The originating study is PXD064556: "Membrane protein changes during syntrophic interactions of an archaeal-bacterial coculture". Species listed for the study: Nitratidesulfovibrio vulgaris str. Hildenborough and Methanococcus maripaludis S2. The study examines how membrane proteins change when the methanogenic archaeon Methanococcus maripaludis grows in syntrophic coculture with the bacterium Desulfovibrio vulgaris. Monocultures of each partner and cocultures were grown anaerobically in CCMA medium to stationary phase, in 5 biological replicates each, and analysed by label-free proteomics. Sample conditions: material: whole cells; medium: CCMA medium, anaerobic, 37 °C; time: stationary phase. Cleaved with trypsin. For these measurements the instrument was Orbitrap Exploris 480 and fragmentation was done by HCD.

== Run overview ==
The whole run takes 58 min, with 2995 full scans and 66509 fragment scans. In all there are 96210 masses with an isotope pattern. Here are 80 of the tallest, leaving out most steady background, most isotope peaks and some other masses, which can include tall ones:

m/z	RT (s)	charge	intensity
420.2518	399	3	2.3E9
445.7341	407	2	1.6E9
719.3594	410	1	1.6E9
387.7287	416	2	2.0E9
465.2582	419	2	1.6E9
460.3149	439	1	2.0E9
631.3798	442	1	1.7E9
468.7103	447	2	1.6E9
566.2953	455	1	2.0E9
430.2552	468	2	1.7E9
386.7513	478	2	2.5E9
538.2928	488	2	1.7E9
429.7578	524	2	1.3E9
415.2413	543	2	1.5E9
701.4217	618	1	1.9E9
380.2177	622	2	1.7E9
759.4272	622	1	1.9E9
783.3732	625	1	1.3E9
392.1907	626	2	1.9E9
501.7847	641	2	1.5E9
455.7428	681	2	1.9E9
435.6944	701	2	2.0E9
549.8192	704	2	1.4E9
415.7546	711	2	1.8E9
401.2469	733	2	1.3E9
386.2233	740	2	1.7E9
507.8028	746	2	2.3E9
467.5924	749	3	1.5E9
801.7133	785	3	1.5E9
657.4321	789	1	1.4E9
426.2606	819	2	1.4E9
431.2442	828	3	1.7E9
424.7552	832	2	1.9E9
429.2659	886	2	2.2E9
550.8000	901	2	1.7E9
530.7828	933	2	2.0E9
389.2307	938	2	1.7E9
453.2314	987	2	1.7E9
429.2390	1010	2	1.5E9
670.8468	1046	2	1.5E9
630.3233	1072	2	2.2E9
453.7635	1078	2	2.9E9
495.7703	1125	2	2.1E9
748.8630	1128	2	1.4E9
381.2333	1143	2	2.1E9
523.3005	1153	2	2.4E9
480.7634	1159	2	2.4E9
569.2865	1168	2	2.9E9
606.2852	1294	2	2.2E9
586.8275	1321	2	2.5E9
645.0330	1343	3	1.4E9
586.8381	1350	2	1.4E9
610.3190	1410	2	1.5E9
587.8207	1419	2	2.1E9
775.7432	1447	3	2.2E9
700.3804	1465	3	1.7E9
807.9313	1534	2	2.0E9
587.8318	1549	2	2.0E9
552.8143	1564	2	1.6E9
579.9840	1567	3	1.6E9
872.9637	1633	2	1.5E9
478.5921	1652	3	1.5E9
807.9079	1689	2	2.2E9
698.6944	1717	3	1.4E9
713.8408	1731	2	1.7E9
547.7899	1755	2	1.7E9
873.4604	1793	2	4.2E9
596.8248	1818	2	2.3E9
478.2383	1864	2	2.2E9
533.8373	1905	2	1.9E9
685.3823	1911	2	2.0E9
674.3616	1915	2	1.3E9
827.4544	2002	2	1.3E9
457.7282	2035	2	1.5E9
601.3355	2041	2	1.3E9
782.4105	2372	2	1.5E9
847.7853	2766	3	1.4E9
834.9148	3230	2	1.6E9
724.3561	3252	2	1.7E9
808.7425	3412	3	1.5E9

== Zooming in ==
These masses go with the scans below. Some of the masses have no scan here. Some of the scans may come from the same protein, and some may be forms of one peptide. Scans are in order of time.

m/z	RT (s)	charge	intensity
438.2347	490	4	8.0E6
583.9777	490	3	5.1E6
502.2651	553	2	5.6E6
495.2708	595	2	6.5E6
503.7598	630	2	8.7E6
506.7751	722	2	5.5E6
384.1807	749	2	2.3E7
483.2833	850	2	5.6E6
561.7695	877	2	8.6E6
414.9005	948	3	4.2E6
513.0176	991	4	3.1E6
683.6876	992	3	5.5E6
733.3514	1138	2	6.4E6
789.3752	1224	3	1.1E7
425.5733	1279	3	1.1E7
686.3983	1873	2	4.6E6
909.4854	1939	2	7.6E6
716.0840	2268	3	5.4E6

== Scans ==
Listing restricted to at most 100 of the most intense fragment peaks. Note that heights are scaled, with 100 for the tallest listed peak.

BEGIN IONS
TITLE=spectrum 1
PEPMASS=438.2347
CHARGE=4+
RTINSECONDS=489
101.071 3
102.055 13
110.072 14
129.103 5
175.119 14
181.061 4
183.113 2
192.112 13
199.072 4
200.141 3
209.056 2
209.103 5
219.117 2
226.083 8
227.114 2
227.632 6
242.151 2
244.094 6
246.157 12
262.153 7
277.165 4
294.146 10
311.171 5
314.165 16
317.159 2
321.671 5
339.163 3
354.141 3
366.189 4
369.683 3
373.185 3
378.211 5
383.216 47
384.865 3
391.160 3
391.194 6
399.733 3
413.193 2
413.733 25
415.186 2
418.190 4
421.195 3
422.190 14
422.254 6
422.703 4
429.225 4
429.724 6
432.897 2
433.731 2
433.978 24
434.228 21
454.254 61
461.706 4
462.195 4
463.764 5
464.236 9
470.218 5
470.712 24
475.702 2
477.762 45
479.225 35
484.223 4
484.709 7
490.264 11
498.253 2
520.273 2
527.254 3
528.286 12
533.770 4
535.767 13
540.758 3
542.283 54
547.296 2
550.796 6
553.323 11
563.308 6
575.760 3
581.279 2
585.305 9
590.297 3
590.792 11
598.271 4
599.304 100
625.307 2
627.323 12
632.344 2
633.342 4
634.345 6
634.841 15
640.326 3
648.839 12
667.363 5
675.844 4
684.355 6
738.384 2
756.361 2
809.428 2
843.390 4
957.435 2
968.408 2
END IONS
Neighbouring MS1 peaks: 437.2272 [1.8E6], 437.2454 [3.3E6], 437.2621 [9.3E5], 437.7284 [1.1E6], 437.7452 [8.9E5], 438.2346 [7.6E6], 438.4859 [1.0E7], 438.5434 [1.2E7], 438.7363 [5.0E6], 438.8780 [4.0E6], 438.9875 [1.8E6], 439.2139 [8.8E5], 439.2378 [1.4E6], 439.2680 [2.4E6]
Peptide candidates:
1. ARREELAQENVAHAR (confidence 99%)
Peak labels:
599.304  b10++
454.254  y4
542.283  b9++
383.216  y3
477.762  b8++
413.733  b7++
433.978  parent-NH3++++
434.228  parent-NH3++++ 13C
175.119  y1
110.072  H immonium
192.112  y3++
102.055  E immonium
648.839  b11++
246.157  y2
553.323  y5
590.792  b10-NH3++
227.632  y4++
684.355  b12++
321.671  b5++
667.363  y6
209.103  AH internal
378.211  b6++
533.770  b9-NH3++
366.189  y3-NH3
675.844  b12-NH3++
277.165  y5++
101.071  Q immonium
590.297  b10-H2O++
640.326  b11-NH3++
625.307  b5-NH3
219.117  y4-NH3++
809.428  b7-NH3
433.731  parent-H2O++++
432.897  b11+++
498.253  y9++
Another precursor seems to contribute: ENINSEHVESR/3 at m/z 438.54, with b2 244.094, y2 262.153, y3 391.194, y4 490.264, y5 627.323, y6 756.361

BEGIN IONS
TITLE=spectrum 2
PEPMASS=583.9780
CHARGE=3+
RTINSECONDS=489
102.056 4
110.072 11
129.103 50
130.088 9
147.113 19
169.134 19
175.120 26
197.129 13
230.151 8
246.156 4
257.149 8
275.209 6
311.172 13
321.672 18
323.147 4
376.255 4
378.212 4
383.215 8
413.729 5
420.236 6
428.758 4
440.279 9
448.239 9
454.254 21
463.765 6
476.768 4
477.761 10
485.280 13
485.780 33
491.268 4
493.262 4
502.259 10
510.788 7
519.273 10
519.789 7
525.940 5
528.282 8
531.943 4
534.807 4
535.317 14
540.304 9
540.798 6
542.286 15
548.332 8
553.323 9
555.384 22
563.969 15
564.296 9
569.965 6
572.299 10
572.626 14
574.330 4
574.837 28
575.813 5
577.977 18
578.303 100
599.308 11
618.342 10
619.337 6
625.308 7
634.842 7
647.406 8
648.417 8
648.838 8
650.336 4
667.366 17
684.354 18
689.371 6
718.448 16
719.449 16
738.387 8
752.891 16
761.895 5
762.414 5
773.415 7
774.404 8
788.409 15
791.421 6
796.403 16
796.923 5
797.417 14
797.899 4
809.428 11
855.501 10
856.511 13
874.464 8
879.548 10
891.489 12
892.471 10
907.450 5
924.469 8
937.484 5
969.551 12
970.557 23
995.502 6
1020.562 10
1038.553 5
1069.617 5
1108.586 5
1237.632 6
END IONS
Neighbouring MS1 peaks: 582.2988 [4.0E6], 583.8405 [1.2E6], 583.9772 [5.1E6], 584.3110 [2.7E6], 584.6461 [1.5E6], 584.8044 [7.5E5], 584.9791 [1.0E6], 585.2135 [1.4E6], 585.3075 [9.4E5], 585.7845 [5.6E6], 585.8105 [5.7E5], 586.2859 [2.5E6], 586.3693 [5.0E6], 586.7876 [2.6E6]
The same neutral mass as scan 1, in a different charge state and at about the same time. Shared peaks include scan 1's b11++, b12++, y1, y2, y3, y4, y5 and y6.
Peptide candidates:
1. ARREELAQENVAHAR (confidence 99%)
Peak labels:
578.303  parent-NH3+++
175.120  y1
454.254  y4
321.672  b5++
684.354  b12++
577.977  parent-H2O+++
667.366  y6
796.403  y7
752.891  b13++
788.409  b14++
542.286  b9++
110.072  H immonium
599.308  b10++
809.428  b7-NH3
477.761  b8++
553.323  y5
648.838  b11++
257.149  b4++
383.215  y3
528.282  REEL internal
738.387  b6-NH3
924.469  y8
625.308  b5-NH3
1237.632  y11
995.502  y9
1108.586  y10
907.450  y8-NH3
761.895  y13++
937.484  b8-NH3
413.729  b7++
102.056  E immonium
246.156  y2
650.336  y6-NH3
378.212  b6++

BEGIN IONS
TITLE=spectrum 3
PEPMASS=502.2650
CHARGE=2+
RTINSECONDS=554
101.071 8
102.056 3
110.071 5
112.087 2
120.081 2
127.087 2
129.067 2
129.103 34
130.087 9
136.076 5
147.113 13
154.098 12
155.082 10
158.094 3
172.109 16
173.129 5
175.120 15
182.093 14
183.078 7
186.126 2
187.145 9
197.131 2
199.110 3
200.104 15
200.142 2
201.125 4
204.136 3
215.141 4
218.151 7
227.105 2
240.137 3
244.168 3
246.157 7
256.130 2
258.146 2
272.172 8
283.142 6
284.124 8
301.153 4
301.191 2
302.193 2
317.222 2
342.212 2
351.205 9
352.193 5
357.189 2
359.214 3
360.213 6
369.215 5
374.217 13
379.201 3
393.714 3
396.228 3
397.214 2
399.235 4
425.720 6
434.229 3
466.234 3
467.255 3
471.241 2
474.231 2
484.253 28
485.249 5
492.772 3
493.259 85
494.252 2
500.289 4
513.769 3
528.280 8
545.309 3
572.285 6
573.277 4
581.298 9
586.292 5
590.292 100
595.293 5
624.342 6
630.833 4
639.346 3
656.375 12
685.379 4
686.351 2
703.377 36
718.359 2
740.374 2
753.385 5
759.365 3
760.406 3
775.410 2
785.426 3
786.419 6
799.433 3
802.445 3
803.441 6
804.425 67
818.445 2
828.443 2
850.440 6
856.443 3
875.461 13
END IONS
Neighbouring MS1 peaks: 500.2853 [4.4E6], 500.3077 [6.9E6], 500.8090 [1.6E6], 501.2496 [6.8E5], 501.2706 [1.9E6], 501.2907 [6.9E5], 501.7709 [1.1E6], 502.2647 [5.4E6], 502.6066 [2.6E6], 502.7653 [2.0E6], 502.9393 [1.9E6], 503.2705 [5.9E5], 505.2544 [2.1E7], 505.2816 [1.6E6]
Peptide candidates:
1. QATLSEQAR (confidence 99%)
Peak labels:
590.292  y5
493.259  parent-H2O++
804.425  y7
703.377  y6
172.109  a2
175.120  y1
200.104  b2
182.093  b2-H2O
875.461  y8
374.217  y3
187.145  TL-CO internal
284.124  b3-NH3
101.071  a1
246.157  y2
183.078  b2-NH3
283.142  b3-H2O
786.419  y7-H2O
572.285  y5-H2O
173.129  LS-CO internal
485.249  y4-H2O
352.193  y6++
201.125  LS internal
301.153  b3
215.141  TL internal
393.714  y7-H2O++
396.228  b4-H2O
158.094  y1-NH3
102.056  E immonium
112.087  R-NH3 immonium
686.351  y6-NH3
197.131  TL-H2O internal
357.189  y3-NH3
397.214  b4-NH3

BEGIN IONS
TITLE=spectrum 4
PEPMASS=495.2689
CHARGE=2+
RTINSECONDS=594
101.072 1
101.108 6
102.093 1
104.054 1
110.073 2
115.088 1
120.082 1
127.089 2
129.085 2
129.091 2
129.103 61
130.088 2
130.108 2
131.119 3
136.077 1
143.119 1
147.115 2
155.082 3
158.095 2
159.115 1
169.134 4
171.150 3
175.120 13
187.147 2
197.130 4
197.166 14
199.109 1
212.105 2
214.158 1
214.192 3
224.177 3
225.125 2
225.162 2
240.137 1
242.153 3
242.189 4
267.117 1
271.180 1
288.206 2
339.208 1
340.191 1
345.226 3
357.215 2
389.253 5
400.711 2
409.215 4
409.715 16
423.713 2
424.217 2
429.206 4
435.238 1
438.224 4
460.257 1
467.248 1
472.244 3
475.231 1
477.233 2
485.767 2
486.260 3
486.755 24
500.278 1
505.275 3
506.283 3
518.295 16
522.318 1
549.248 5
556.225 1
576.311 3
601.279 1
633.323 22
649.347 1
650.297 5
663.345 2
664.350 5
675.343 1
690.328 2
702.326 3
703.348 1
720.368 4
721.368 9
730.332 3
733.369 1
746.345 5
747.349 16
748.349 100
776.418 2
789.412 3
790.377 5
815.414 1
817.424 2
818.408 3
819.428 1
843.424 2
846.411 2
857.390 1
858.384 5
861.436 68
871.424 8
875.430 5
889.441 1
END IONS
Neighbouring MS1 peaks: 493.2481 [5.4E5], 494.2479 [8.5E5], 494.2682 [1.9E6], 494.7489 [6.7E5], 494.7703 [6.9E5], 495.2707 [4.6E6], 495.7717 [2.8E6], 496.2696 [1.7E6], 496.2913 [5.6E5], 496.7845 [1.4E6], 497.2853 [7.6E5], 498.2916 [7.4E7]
Peptide candidates:
1. KIDDETIR (confidence 99%)
Peak labels:
748.349  y6
861.436  y7
486.755  parent-NH3++
633.323  y5
518.295  y4
175.120  y1
101.108  a1
389.253  y3
242.189  b2
214.192  a2
486.260  parent-H2O++
472.244  b4
224.177  b2-H2O
702.326  b6
730.332  y6-H2O
225.162  b2-NH3
158.095  y1-NH3
357.215  b3
288.206  y2
843.424  y7-H2O
271.180  y2-NH3
339.208  b3-H2O
340.191  b3-NH3
815.414  b7
601.279  b5
500.278  y4-H2O

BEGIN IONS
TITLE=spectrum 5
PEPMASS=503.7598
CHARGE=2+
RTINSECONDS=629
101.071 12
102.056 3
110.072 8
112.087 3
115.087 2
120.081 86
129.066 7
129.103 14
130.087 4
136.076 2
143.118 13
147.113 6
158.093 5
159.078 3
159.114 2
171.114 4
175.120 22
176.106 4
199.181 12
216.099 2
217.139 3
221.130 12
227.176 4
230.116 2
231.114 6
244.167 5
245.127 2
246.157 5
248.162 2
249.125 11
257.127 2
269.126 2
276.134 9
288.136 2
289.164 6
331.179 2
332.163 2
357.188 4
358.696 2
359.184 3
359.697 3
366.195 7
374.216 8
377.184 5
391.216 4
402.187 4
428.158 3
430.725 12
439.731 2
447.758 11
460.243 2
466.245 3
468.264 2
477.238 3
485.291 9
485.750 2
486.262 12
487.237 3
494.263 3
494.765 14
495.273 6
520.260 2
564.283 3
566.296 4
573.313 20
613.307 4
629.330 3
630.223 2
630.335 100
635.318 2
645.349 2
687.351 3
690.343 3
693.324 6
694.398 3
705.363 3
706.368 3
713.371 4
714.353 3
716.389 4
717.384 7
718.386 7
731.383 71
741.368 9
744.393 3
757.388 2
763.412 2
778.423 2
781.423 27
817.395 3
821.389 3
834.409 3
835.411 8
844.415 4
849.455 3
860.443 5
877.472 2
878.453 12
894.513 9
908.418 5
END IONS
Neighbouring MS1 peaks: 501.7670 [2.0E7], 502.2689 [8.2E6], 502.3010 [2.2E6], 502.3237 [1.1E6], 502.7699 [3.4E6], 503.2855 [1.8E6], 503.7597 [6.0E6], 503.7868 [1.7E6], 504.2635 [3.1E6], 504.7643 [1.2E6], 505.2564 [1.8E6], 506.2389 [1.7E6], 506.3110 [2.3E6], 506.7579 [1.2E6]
Peptide candidates:
1. GAFTGAQQAR (confidence 99%)
Peak labels:
630.335  y6
120.081  F immonium
731.383  y7
175.120  y1
573.313  y5
430.725  y8-H2O++
878.453  y8
221.130  FT-CO internal
101.071  a2
249.125  FT internal
276.134  b3
374.216  y3
129.066  b2
366.195  y7++
231.114  FT-H2O internal
377.184  b4
860.443  y8-H2O
246.157  y2
158.093  y1-NH3
613.307  y6-NH3
357.188  y3-NH3
713.371  y7-H2O
159.078  TG internal
714.353  y7-NH3
466.245  y9-H2O++
487.237  b6-H2O
112.087  R-NH3 immonium
257.127  QQ internal
439.731  y8++
230.116  TGA internal

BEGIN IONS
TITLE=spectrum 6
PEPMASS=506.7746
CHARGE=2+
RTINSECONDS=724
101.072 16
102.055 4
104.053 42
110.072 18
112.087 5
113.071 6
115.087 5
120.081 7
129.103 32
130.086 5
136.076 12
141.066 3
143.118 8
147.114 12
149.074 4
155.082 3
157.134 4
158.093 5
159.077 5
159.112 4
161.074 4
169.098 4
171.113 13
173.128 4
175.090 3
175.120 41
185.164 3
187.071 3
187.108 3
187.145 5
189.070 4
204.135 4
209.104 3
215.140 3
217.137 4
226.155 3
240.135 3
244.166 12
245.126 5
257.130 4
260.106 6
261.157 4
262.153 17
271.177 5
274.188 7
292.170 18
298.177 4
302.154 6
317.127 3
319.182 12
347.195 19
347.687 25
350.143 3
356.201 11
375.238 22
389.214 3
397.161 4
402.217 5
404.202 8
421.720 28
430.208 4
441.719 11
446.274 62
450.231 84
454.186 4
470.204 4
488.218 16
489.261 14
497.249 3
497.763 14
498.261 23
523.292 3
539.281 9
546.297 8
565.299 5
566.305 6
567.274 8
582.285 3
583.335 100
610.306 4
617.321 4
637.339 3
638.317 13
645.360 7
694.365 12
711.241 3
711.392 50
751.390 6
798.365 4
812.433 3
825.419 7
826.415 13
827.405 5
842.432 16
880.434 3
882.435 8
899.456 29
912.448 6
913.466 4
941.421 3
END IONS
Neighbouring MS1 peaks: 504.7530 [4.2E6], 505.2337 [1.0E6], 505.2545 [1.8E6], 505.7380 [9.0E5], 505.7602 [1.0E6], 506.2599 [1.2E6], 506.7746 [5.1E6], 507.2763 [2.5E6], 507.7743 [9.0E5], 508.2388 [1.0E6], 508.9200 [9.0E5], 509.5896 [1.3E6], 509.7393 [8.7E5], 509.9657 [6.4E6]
Peptide candidates:
1. LGMQHALSR (confidence 99%)
Peak labels:
583.335  y5
450.231  y8++
446.274  y4
711.392  y6
104.053  M immonium
175.120  y1
899.456  y8
421.720  y7++
347.687  y6-NH3++
498.261  parent-NH3++
375.238  y3
347.195  y6-H2O++
110.072  H immonium
292.170  y5++
262.153  y2
842.432  y7
101.072  Q immonium
497.763  parent-H2O++
638.317  b6
171.113  b2
694.365  y6-NH3
441.719  y8-NH3++
356.201  y6++
539.281  a5
143.118  a2
567.274  b5
882.435  y8-NH3
751.390  b7
566.305  y5-NH3
302.154  b3
260.106  MQ internal
245.126  y2-NH3
158.093  y1-NH3
402.217  a4
112.087  R-NH3 immonium
430.208  b4
161.074  GM-CO internal
454.186  GMQH internal
189.070  GM internal
317.127  GMQ internal
209.104  HA internal

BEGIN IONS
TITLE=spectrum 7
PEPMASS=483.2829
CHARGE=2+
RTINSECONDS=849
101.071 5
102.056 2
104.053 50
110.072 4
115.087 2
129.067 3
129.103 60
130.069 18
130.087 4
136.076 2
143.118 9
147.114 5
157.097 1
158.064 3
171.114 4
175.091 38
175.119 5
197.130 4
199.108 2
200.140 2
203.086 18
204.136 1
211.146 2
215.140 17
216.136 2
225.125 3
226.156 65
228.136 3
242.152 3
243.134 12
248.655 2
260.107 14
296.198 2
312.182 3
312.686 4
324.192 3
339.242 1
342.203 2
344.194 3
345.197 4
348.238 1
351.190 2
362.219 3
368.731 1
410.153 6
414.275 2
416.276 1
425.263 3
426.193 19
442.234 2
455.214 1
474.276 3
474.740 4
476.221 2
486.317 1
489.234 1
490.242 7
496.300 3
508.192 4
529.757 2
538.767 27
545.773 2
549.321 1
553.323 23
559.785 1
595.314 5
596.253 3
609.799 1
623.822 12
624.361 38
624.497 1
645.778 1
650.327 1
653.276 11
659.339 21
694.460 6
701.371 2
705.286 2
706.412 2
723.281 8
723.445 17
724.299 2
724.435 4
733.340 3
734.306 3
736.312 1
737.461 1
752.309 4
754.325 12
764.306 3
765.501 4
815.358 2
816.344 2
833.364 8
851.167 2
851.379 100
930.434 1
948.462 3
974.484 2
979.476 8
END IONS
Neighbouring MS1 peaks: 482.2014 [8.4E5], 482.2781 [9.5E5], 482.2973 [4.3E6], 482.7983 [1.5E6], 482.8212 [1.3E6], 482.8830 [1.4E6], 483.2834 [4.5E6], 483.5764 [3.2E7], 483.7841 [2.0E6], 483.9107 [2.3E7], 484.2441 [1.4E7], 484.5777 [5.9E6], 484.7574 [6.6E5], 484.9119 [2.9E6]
Peptide candidates:
1. ELVAGALHR (confidence 99%)
Peak labels:
624.361  y6
553.323  y5
215.140  a2
243.134  b2
175.119  y1
110.072  H immonium
312.686  y6++
425.263  y3
474.276  parent-H2O++
362.219  y7++
324.192  b3-H2O
312.182  y2
225.125  b2-H2O
496.300  y4
342.203  b3
102.056  a1
706.412  y7-NH3
248.655  y4++

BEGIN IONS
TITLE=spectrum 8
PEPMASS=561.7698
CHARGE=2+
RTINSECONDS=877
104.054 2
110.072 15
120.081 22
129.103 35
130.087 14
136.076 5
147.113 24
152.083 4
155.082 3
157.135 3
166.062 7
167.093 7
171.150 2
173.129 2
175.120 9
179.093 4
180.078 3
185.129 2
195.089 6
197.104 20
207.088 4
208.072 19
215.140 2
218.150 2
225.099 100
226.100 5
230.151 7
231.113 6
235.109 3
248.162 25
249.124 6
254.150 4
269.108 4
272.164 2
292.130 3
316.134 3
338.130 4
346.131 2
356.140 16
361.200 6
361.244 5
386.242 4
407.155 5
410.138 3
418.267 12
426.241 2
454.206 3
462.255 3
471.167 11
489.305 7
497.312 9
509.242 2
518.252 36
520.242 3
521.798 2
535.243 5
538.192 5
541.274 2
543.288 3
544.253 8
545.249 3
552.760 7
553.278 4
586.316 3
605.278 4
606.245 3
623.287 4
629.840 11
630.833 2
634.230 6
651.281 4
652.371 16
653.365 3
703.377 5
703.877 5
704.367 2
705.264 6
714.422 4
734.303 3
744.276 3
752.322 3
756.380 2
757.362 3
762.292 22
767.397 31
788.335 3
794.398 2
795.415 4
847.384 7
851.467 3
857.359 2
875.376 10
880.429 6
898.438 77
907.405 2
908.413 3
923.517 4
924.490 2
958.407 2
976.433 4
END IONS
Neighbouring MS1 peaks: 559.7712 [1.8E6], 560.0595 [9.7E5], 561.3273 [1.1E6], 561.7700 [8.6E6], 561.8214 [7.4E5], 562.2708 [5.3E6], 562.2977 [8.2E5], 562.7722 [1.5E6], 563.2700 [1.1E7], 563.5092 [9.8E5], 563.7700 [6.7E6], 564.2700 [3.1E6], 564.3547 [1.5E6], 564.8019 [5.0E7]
Peptide candidates:
1. SHMDYAGLTK (confidence 99%)
Peak labels:
225.099  b2
898.438  y8
518.252  y9++
129.103  y1-H2O
767.397  y7
248.162  y2
147.113  y1
762.292  b7
197.104  a2
652.371  y6
356.140  b3
110.072  H immonium
130.087  y1-NH3
418.267  y4
471.167  b4
875.376  b8
489.305  y5
230.151  y2-H2O
847.384  a8
552.760  parent-H2O++
880.429  y8-H2O
634.230  b5
705.264  b6
136.076  Y immonium
361.244  y3
407.155  DYAG internal
207.088  b2-H2O
338.130  b3-H2O
976.433  b9
269.108  HM internal
292.130  YAG internal
410.138  MDY internal
744.276  b7-H2O
235.109  YA internal
857.359  b8-H2O
509.242  y9-H2O++
215.140  LT internal
958.407  b9-H2O
104.054  M immonium

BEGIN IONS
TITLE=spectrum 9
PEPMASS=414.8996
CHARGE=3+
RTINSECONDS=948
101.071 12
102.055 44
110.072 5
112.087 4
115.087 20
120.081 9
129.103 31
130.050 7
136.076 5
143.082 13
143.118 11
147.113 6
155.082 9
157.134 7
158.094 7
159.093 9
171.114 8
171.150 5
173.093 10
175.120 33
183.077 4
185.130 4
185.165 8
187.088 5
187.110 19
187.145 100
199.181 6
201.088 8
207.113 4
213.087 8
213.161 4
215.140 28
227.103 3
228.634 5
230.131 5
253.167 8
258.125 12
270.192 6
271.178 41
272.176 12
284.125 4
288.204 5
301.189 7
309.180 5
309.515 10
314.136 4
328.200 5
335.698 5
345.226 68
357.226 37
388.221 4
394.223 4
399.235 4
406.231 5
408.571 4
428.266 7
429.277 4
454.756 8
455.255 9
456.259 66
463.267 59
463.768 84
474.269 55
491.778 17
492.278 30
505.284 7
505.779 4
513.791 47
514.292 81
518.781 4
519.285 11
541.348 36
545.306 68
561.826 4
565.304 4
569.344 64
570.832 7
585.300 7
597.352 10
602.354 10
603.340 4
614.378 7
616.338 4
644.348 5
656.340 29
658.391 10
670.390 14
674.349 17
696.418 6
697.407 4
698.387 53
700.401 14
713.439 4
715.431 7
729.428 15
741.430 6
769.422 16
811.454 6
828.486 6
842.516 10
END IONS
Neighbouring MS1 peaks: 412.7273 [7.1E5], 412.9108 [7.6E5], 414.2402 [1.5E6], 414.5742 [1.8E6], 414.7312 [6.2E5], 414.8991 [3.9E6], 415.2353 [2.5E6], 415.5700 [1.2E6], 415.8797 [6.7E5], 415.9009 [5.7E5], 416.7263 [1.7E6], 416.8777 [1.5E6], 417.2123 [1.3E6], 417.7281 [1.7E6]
Peptide candidates:
1. IREGLEAEGLR (confidence 99%)
Peak labels:
345.226  y3
545.306  y5
456.259  b4
569.344  b5
474.269  y4
698.387  b6
102.055  E immonium
271.178  y2-NH3
541.348  a5
175.120  y1
656.340  y6-H2O
674.349  y6
769.422  b7
670.390  a6
253.167  b2-NH3
158.094  y1-NH3
428.266  a4
741.430  a7
270.192  b2
288.204  y2
228.634  b4++
328.200  y3-NH3
394.223  y7++
112.087  R-NH3 immonium
565.304  y10++
399.235  b3

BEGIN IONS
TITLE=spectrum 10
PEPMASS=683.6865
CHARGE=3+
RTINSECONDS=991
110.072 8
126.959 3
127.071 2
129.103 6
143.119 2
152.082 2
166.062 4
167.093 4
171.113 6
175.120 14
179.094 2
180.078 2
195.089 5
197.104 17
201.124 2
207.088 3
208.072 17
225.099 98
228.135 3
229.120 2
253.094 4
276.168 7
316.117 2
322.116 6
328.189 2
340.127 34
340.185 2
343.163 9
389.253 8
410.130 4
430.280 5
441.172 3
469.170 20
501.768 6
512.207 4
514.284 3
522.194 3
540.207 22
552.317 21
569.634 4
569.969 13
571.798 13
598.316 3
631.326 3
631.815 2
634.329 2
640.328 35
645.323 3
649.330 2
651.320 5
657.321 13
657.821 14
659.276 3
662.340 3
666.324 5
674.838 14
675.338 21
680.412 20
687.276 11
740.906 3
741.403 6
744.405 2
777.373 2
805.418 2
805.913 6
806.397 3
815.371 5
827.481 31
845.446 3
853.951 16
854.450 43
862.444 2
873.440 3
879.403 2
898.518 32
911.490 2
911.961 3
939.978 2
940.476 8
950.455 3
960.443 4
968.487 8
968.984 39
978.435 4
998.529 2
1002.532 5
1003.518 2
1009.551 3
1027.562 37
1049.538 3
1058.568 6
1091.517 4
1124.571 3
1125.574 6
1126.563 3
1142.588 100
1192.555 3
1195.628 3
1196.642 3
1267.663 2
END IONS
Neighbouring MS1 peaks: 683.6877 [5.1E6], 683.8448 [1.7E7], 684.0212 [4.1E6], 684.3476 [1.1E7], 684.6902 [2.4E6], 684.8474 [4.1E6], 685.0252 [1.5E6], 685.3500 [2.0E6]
Peptide candidates:
1. IGGDPELTAHGKEQADALAR (confidence 90%)
Peak labels:
853.951  y16++
175.120  y1
343.163  b4
110.072  H immonium
968.487  y19++
171.113  b2
741.403  y14++ 13C
1058.568  y10
430.280  y4
1196.642  y11 13C
598.316  y11++
740.906  y14++
1195.628  y11
228.135  b3
873.440  y8
845.446  y16-NH3++
939.978  y18++
744.405  y7
143.119  a2
805.418  y15++
Another precursor seems to contribute: SHDEAFKYITR/2 at m/z 683.84, with b2 225.099, y2 276.168, b3 340.127, y3 389.253, b4 469.170, b5 540.207, y4 552.317, y5 680.412, b6 687.276, b7 815.371, y6 827.481, y7 898.518, b8 978.435, y8 1027.562, b9 1091.517, y9 1142.588

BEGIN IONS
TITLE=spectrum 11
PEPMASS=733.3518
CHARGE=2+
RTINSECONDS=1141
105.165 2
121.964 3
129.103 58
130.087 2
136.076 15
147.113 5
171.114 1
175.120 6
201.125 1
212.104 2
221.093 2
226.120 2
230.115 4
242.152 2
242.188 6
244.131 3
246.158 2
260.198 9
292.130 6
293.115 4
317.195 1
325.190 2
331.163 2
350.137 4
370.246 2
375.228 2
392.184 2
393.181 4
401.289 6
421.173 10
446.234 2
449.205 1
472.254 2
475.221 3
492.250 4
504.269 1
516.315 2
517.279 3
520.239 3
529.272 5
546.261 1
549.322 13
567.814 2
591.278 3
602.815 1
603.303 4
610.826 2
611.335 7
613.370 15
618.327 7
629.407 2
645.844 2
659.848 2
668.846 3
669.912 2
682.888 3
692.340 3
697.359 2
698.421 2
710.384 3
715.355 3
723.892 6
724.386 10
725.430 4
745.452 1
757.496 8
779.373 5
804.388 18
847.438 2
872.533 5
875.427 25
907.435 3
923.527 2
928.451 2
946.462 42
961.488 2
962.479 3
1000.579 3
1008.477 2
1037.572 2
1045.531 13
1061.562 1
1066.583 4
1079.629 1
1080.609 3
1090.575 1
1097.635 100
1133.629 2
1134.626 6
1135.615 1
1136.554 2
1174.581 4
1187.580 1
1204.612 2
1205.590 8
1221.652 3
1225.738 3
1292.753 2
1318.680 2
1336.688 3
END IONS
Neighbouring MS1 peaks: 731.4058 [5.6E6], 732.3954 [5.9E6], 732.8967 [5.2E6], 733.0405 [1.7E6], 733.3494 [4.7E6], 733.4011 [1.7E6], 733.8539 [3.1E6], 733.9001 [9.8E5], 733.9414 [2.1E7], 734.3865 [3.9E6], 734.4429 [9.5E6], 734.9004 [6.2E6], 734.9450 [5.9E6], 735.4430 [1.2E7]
Peptide candidates:
1. AGYEVAAADTAEAAR (confidence 99%)
Peak labels:
946.462  y10
875.427  y9
804.388  y8
136.076  Y immonium
1045.531  y11
421.173  b4
618.327  y6
292.130  b3
175.120  y1
492.250  a5
393.181  a4
1174.581  y12
350.137  GYE internal
520.239  b5
591.278  b6
715.355  b8-H2O
517.279  y5
242.152  VAA internal
392.184  YEV internal
246.158  y2
928.451  y10-H2O
446.234  y4
317.195  y3
449.205  GYEV internal
Another precursor seems to contribute: KDSPYQKLEDLK/2 at m/z 732.39, with y1 147.113, b2 244.131, y2 260.198, b3 331.163, y3 375.228, y4 504.269, y6 745.452, b7 847.438, y9 1133.629

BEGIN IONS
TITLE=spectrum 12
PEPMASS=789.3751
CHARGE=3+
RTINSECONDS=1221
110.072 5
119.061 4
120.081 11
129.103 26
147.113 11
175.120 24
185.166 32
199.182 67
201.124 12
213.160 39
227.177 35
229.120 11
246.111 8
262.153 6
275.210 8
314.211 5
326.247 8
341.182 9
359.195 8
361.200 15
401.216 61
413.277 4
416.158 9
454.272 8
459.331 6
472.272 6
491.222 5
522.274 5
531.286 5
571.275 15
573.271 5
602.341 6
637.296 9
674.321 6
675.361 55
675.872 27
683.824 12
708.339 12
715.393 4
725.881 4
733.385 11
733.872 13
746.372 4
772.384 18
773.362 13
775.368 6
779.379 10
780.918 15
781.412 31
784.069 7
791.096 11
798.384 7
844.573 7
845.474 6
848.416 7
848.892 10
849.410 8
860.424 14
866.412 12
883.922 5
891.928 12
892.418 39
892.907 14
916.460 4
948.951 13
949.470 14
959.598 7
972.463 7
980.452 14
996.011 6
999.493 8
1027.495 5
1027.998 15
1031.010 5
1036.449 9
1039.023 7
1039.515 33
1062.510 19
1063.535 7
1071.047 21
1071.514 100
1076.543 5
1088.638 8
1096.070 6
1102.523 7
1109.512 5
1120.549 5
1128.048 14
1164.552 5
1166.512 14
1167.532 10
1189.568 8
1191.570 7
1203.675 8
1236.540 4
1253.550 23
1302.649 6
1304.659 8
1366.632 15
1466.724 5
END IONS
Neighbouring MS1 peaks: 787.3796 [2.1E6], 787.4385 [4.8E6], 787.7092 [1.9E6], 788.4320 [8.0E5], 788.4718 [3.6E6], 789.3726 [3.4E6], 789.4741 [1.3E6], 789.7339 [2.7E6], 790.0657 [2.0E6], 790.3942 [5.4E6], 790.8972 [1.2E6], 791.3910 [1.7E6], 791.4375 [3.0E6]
Peptide candidates: no reliable match

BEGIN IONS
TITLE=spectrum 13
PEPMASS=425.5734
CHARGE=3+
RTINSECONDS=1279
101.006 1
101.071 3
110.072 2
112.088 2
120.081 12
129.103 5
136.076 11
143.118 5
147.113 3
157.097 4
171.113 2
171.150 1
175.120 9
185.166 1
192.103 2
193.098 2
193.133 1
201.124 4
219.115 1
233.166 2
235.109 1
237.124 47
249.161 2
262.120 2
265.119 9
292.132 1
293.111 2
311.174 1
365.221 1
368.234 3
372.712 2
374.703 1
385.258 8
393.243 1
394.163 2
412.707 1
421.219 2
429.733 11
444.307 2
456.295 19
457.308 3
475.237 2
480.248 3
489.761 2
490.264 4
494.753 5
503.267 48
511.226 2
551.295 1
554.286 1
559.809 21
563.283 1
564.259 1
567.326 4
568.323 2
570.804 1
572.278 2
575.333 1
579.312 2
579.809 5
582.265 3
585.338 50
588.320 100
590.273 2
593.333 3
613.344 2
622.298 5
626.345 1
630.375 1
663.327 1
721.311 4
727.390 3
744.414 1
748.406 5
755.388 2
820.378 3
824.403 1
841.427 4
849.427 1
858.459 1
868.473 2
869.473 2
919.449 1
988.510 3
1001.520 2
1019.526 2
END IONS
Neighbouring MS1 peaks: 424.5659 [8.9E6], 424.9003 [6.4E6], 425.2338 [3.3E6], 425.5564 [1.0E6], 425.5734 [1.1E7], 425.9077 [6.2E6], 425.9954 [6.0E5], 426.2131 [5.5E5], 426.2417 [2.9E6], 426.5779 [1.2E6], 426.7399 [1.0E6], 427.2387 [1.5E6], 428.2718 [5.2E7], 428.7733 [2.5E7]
Peptide candidates:
1. VGIFNNGELRR (confidence 99%)
Peak labels:
588.320  y10++
503.267  y8++
559.809  y9++
120.081  F immonium
429.733  y7++
175.120  y1
143.118  GI-CO internal
579.809  y10-NH3++
494.753  y8-NH3++
129.103  a2
157.097  b2
841.427  y7-NH3
727.390  y6-NH3
171.113  GI internal
372.712  y6++
444.307  y3
613.344  y5-NH3
112.088  R-NH3 immonium
579.312  y10-H2O++
262.120  FN internal
421.219  y7-NH3++
858.459  y7
744.414  y6
630.375  y5
551.295  y9-NH3++
Another precursor seems to contribute: SHSAAGAVIDFAK/3 at m/z 425.22, with y1 147.113, y3 365.221, y4 480.248, b6 511.226, b7 582.265, y5 593.333

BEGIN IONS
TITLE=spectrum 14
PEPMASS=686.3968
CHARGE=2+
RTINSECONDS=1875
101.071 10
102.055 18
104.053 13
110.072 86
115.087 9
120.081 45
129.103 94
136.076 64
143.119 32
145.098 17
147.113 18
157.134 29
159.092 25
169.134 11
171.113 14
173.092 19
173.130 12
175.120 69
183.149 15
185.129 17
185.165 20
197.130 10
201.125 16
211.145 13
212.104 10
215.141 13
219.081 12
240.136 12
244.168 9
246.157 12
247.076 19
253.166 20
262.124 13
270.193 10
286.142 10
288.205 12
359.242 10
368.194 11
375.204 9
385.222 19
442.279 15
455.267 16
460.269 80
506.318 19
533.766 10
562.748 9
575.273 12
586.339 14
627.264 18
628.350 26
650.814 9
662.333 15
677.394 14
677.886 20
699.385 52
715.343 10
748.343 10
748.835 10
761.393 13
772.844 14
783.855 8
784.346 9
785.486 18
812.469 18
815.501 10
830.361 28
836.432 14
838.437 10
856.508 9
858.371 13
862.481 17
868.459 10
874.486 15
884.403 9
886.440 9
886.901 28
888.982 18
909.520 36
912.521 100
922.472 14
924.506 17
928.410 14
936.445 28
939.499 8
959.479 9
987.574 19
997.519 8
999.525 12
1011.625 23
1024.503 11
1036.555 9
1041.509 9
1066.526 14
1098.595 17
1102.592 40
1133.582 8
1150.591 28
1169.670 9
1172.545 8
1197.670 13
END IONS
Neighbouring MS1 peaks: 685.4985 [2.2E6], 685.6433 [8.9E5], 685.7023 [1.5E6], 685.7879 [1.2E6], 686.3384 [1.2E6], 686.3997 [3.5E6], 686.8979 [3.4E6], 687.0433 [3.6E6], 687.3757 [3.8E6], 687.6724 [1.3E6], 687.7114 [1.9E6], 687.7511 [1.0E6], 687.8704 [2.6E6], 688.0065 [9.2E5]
Peptide candidates:
1. IRDILVSDWVR (confidence 99%)
Peak labels:
912.521  b8
460.269  y3
175.120  y1
1102.592  y9
159.092  W immonium
253.166  b2-NH3
677.886  parent-NH3++
987.574  y8
385.222  b3
1098.595  b9
874.486  y7
662.333  y5
677.394  parent-H2O++
1197.670  b10
761.393  y6
368.194  b3-NH3
270.193  b2
1169.670  a10
Another precursor seems to contribute: NPAASRPDLLDPLAGEPGLR/3 at m/z 687.04, with b2 212.104, y2 288.205, y4 442.279, y7 699.385, y8 812.469, y9 909.520, b11 1150.591

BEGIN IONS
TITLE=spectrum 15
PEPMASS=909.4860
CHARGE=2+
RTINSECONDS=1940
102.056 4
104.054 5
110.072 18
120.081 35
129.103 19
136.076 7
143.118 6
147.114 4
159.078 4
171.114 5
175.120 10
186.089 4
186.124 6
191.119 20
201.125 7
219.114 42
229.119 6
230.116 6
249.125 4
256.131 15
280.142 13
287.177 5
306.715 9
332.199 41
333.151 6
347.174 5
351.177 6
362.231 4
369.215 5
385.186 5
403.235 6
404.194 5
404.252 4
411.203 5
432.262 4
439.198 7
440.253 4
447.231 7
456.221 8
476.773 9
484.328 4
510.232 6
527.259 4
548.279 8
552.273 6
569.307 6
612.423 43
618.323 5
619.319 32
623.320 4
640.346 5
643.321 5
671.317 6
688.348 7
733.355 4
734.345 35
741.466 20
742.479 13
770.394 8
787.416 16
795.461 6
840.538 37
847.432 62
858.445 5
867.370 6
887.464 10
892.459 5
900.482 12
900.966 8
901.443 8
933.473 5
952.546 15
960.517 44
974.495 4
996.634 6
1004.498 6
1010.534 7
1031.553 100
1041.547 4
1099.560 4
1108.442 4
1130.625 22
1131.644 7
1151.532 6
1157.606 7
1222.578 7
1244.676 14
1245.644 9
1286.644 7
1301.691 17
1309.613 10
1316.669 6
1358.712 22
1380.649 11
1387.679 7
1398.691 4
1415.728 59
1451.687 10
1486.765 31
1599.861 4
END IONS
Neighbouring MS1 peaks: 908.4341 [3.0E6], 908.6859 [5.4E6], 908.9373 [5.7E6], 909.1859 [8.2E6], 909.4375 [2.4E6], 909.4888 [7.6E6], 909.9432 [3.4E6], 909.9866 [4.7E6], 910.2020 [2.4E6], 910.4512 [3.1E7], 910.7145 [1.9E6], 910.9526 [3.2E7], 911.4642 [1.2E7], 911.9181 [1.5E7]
Peptide candidates:
1. AFLAGGGNVAILDATNASR (confidence 99%)
Peak labels:
1031.553  y10
847.432  y8
1415.728  y15
960.517  y9
219.114  b2
332.199  b3
734.345  y7
120.081  F immonium
619.319  y6
1486.765  y16
1130.625  y11
1358.712  y14
191.119  a2
1301.691  y13
787.416  b9
1244.676  y12
900.482  parent-H2O++
175.120  y1
770.394  b9-NH3
548.279  y5
900.966  parent-NH3++
447.231  y4
201.125  LD-CO internal
688.348  b8
143.118  VA-CO internal
229.119  LD internal
671.317  b8-NH3
403.235  b4
858.445  b10
171.114  VA internal
159.078  AS internal
1398.691  y15-NH3
1599.861  y17
186.089  NA internal
Another precursor seems to contribute: SPAIAASAM(ox)ATVDELSGGR/2 at m/z 910.45, with b3 256.131, b4 369.215, b5 440.253, y6 618.323, y7 733.355, y9 933.473, y12 1222.578, y13 1309.613, y14 1380.649, y15 1451.687

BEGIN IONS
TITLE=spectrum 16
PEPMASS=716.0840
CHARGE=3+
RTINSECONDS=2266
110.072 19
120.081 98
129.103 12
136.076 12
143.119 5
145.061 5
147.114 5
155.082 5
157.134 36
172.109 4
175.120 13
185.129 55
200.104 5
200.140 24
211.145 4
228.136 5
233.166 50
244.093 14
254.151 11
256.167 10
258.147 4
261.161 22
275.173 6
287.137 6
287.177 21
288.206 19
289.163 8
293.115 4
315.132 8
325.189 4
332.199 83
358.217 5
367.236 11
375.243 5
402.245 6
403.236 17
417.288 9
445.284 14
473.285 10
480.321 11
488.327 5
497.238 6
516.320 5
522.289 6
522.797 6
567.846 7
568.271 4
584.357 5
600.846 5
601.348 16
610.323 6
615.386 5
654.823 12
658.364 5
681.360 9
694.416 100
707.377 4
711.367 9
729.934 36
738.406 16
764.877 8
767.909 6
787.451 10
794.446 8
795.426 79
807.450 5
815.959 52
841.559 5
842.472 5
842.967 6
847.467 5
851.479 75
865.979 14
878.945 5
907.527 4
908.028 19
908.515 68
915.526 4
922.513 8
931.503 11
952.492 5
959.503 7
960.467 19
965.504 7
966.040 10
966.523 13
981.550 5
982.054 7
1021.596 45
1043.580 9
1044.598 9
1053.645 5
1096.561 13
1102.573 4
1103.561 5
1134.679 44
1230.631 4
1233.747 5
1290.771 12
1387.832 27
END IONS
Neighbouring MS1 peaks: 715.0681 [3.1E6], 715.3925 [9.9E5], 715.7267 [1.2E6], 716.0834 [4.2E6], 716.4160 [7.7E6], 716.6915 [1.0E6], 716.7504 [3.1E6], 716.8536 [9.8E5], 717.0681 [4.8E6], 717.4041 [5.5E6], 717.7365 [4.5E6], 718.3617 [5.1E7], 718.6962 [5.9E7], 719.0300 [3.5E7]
Peptide candidates:
1. ALFIAGDAPGVLLIGHQAINR (confidence 99%)
Peak labels:
694.416  y13++
120.081  F immonium
332.199  b3
795.426  y7
851.479  y17++
908.515  y8
185.129  b2
815.959  y16++
233.166  LF-CO internal
1021.596  y9
1134.679  y10
157.134  a2
729.934  y14++
1387.832  y13
200.140  IN-CO internal
261.161  LF internal
908.028  y18++
110.072  H immonium
738.406  y6
601.348  y5
445.284  b4
244.093  AGD internal
175.120  y1
1290.771  y12
480.321  PGVLL internal
367.236  PGVL internal
254.151  PGV internal
473.285  y4
787.451  y15++
417.288  a4
289.163  y2
315.132  AGDA internal
982.054  y19++ 13C
567.846  y10++
402.245  y3
842.967  y17-NH3++
228.136  IN internal
488.327  a5
807.450  y16-NH3++
155.082  PG internal
981.550  y19++
516.320  b5
1233.747  y11
200.104  QA internal
842.472  y17-H2O++
172.109  QA-CO internal
325.189  APGV internal

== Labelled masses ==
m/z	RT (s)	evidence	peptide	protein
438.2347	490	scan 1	ARREELAQENVAHAR	6-phosphofructo-2-kinase/fructose-2, 6-biphosphatase (Q726G1)
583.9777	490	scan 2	ARREELAQENVAHAR	6-phosphofructo-2-kinase/fructose-2, 6-biphosphatase (Q726G1)
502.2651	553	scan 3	QATLSEQAR	Sigma-54 dependent transcriptional regulator/response regulator (Q72FU5)
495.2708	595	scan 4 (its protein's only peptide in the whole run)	KIDDETIR	rdxA (rests on one peptide)
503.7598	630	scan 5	GAFTGAQQAR	Sigma-54 dependent transcriptional regulator/response regulator (Q72FU5)
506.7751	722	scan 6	LGMQHALSR	Sigma-54 dependent transcriptional regulator/response regulator (Q72FU5)
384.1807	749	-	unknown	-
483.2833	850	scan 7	ELVAGALHR	Sigma-54 dependent transcriptional regulator/response regulator (Q72FU5)
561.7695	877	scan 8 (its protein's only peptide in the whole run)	SHMDYAGLTK	mraZ (rests on one peptide)
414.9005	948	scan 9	IREGLEAEGLR	6-phosphofructo-2-kinase/fructose-2, 6-biphosphatase (Q726G1)
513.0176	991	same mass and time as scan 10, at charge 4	IGGDPELTAHGKEQADALAR	6-phosphofructo-2-kinase/fructose-2, 6-biphosphatase (Q726G1)
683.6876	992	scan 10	IGGDPELTAHGKEQADALAR	6-phosphofructo-2-kinase/fructose-2, 6-biphosphatase (Q726G1)
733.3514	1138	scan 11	AGYEVAAADTAEAAR	Sigma-54 dependent transcriptional regulator/response regulator (Q72FU5)
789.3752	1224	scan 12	unknown	-
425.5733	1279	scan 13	VGIFNNGELRR	6-phosphofructo-2-kinase/fructose-2, 6-biphosphatase (Q726G1)
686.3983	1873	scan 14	IRDILVSDWVR	6-phosphofructo-2-kinase/fructose-2, 6-biphosphatase (Q726G1)
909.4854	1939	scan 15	AFLAGGGNVAILDATNASR	6-phosphofructo-2-kinase/fructose-2, 6-biphosphatase (Q726G1)
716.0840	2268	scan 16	ALFIAGDAPGVLLIGHQAINR	6-phosphofructo-2-kinase/fructose-2, 6-biphosphatase (Q726G1)

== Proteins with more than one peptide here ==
- Scans 1, 2, 9, 10, 13, 14, 15 and 16: 7 peptides of 6-phosphofructo-2-kinase/fructose-2, 6-biphosphatase (DVU_3147, Q726G1, Nitratidesulfovibrio vulgaris). These scans cover residues 41-62, 84-117, 215-225, 243-262 and 358-378 of its 420 residues.
- Scans 3, 5, 6, 7 and 11: 5 peptides of Sigma-54 dependent transcriptional regulator/response regulator (DVU_0118, Q72FU5, Nitratidesulfovibrio vulgaris). These scans cover residues 17-40, 175-183, 215-224 and 336-344 of its 454 residues.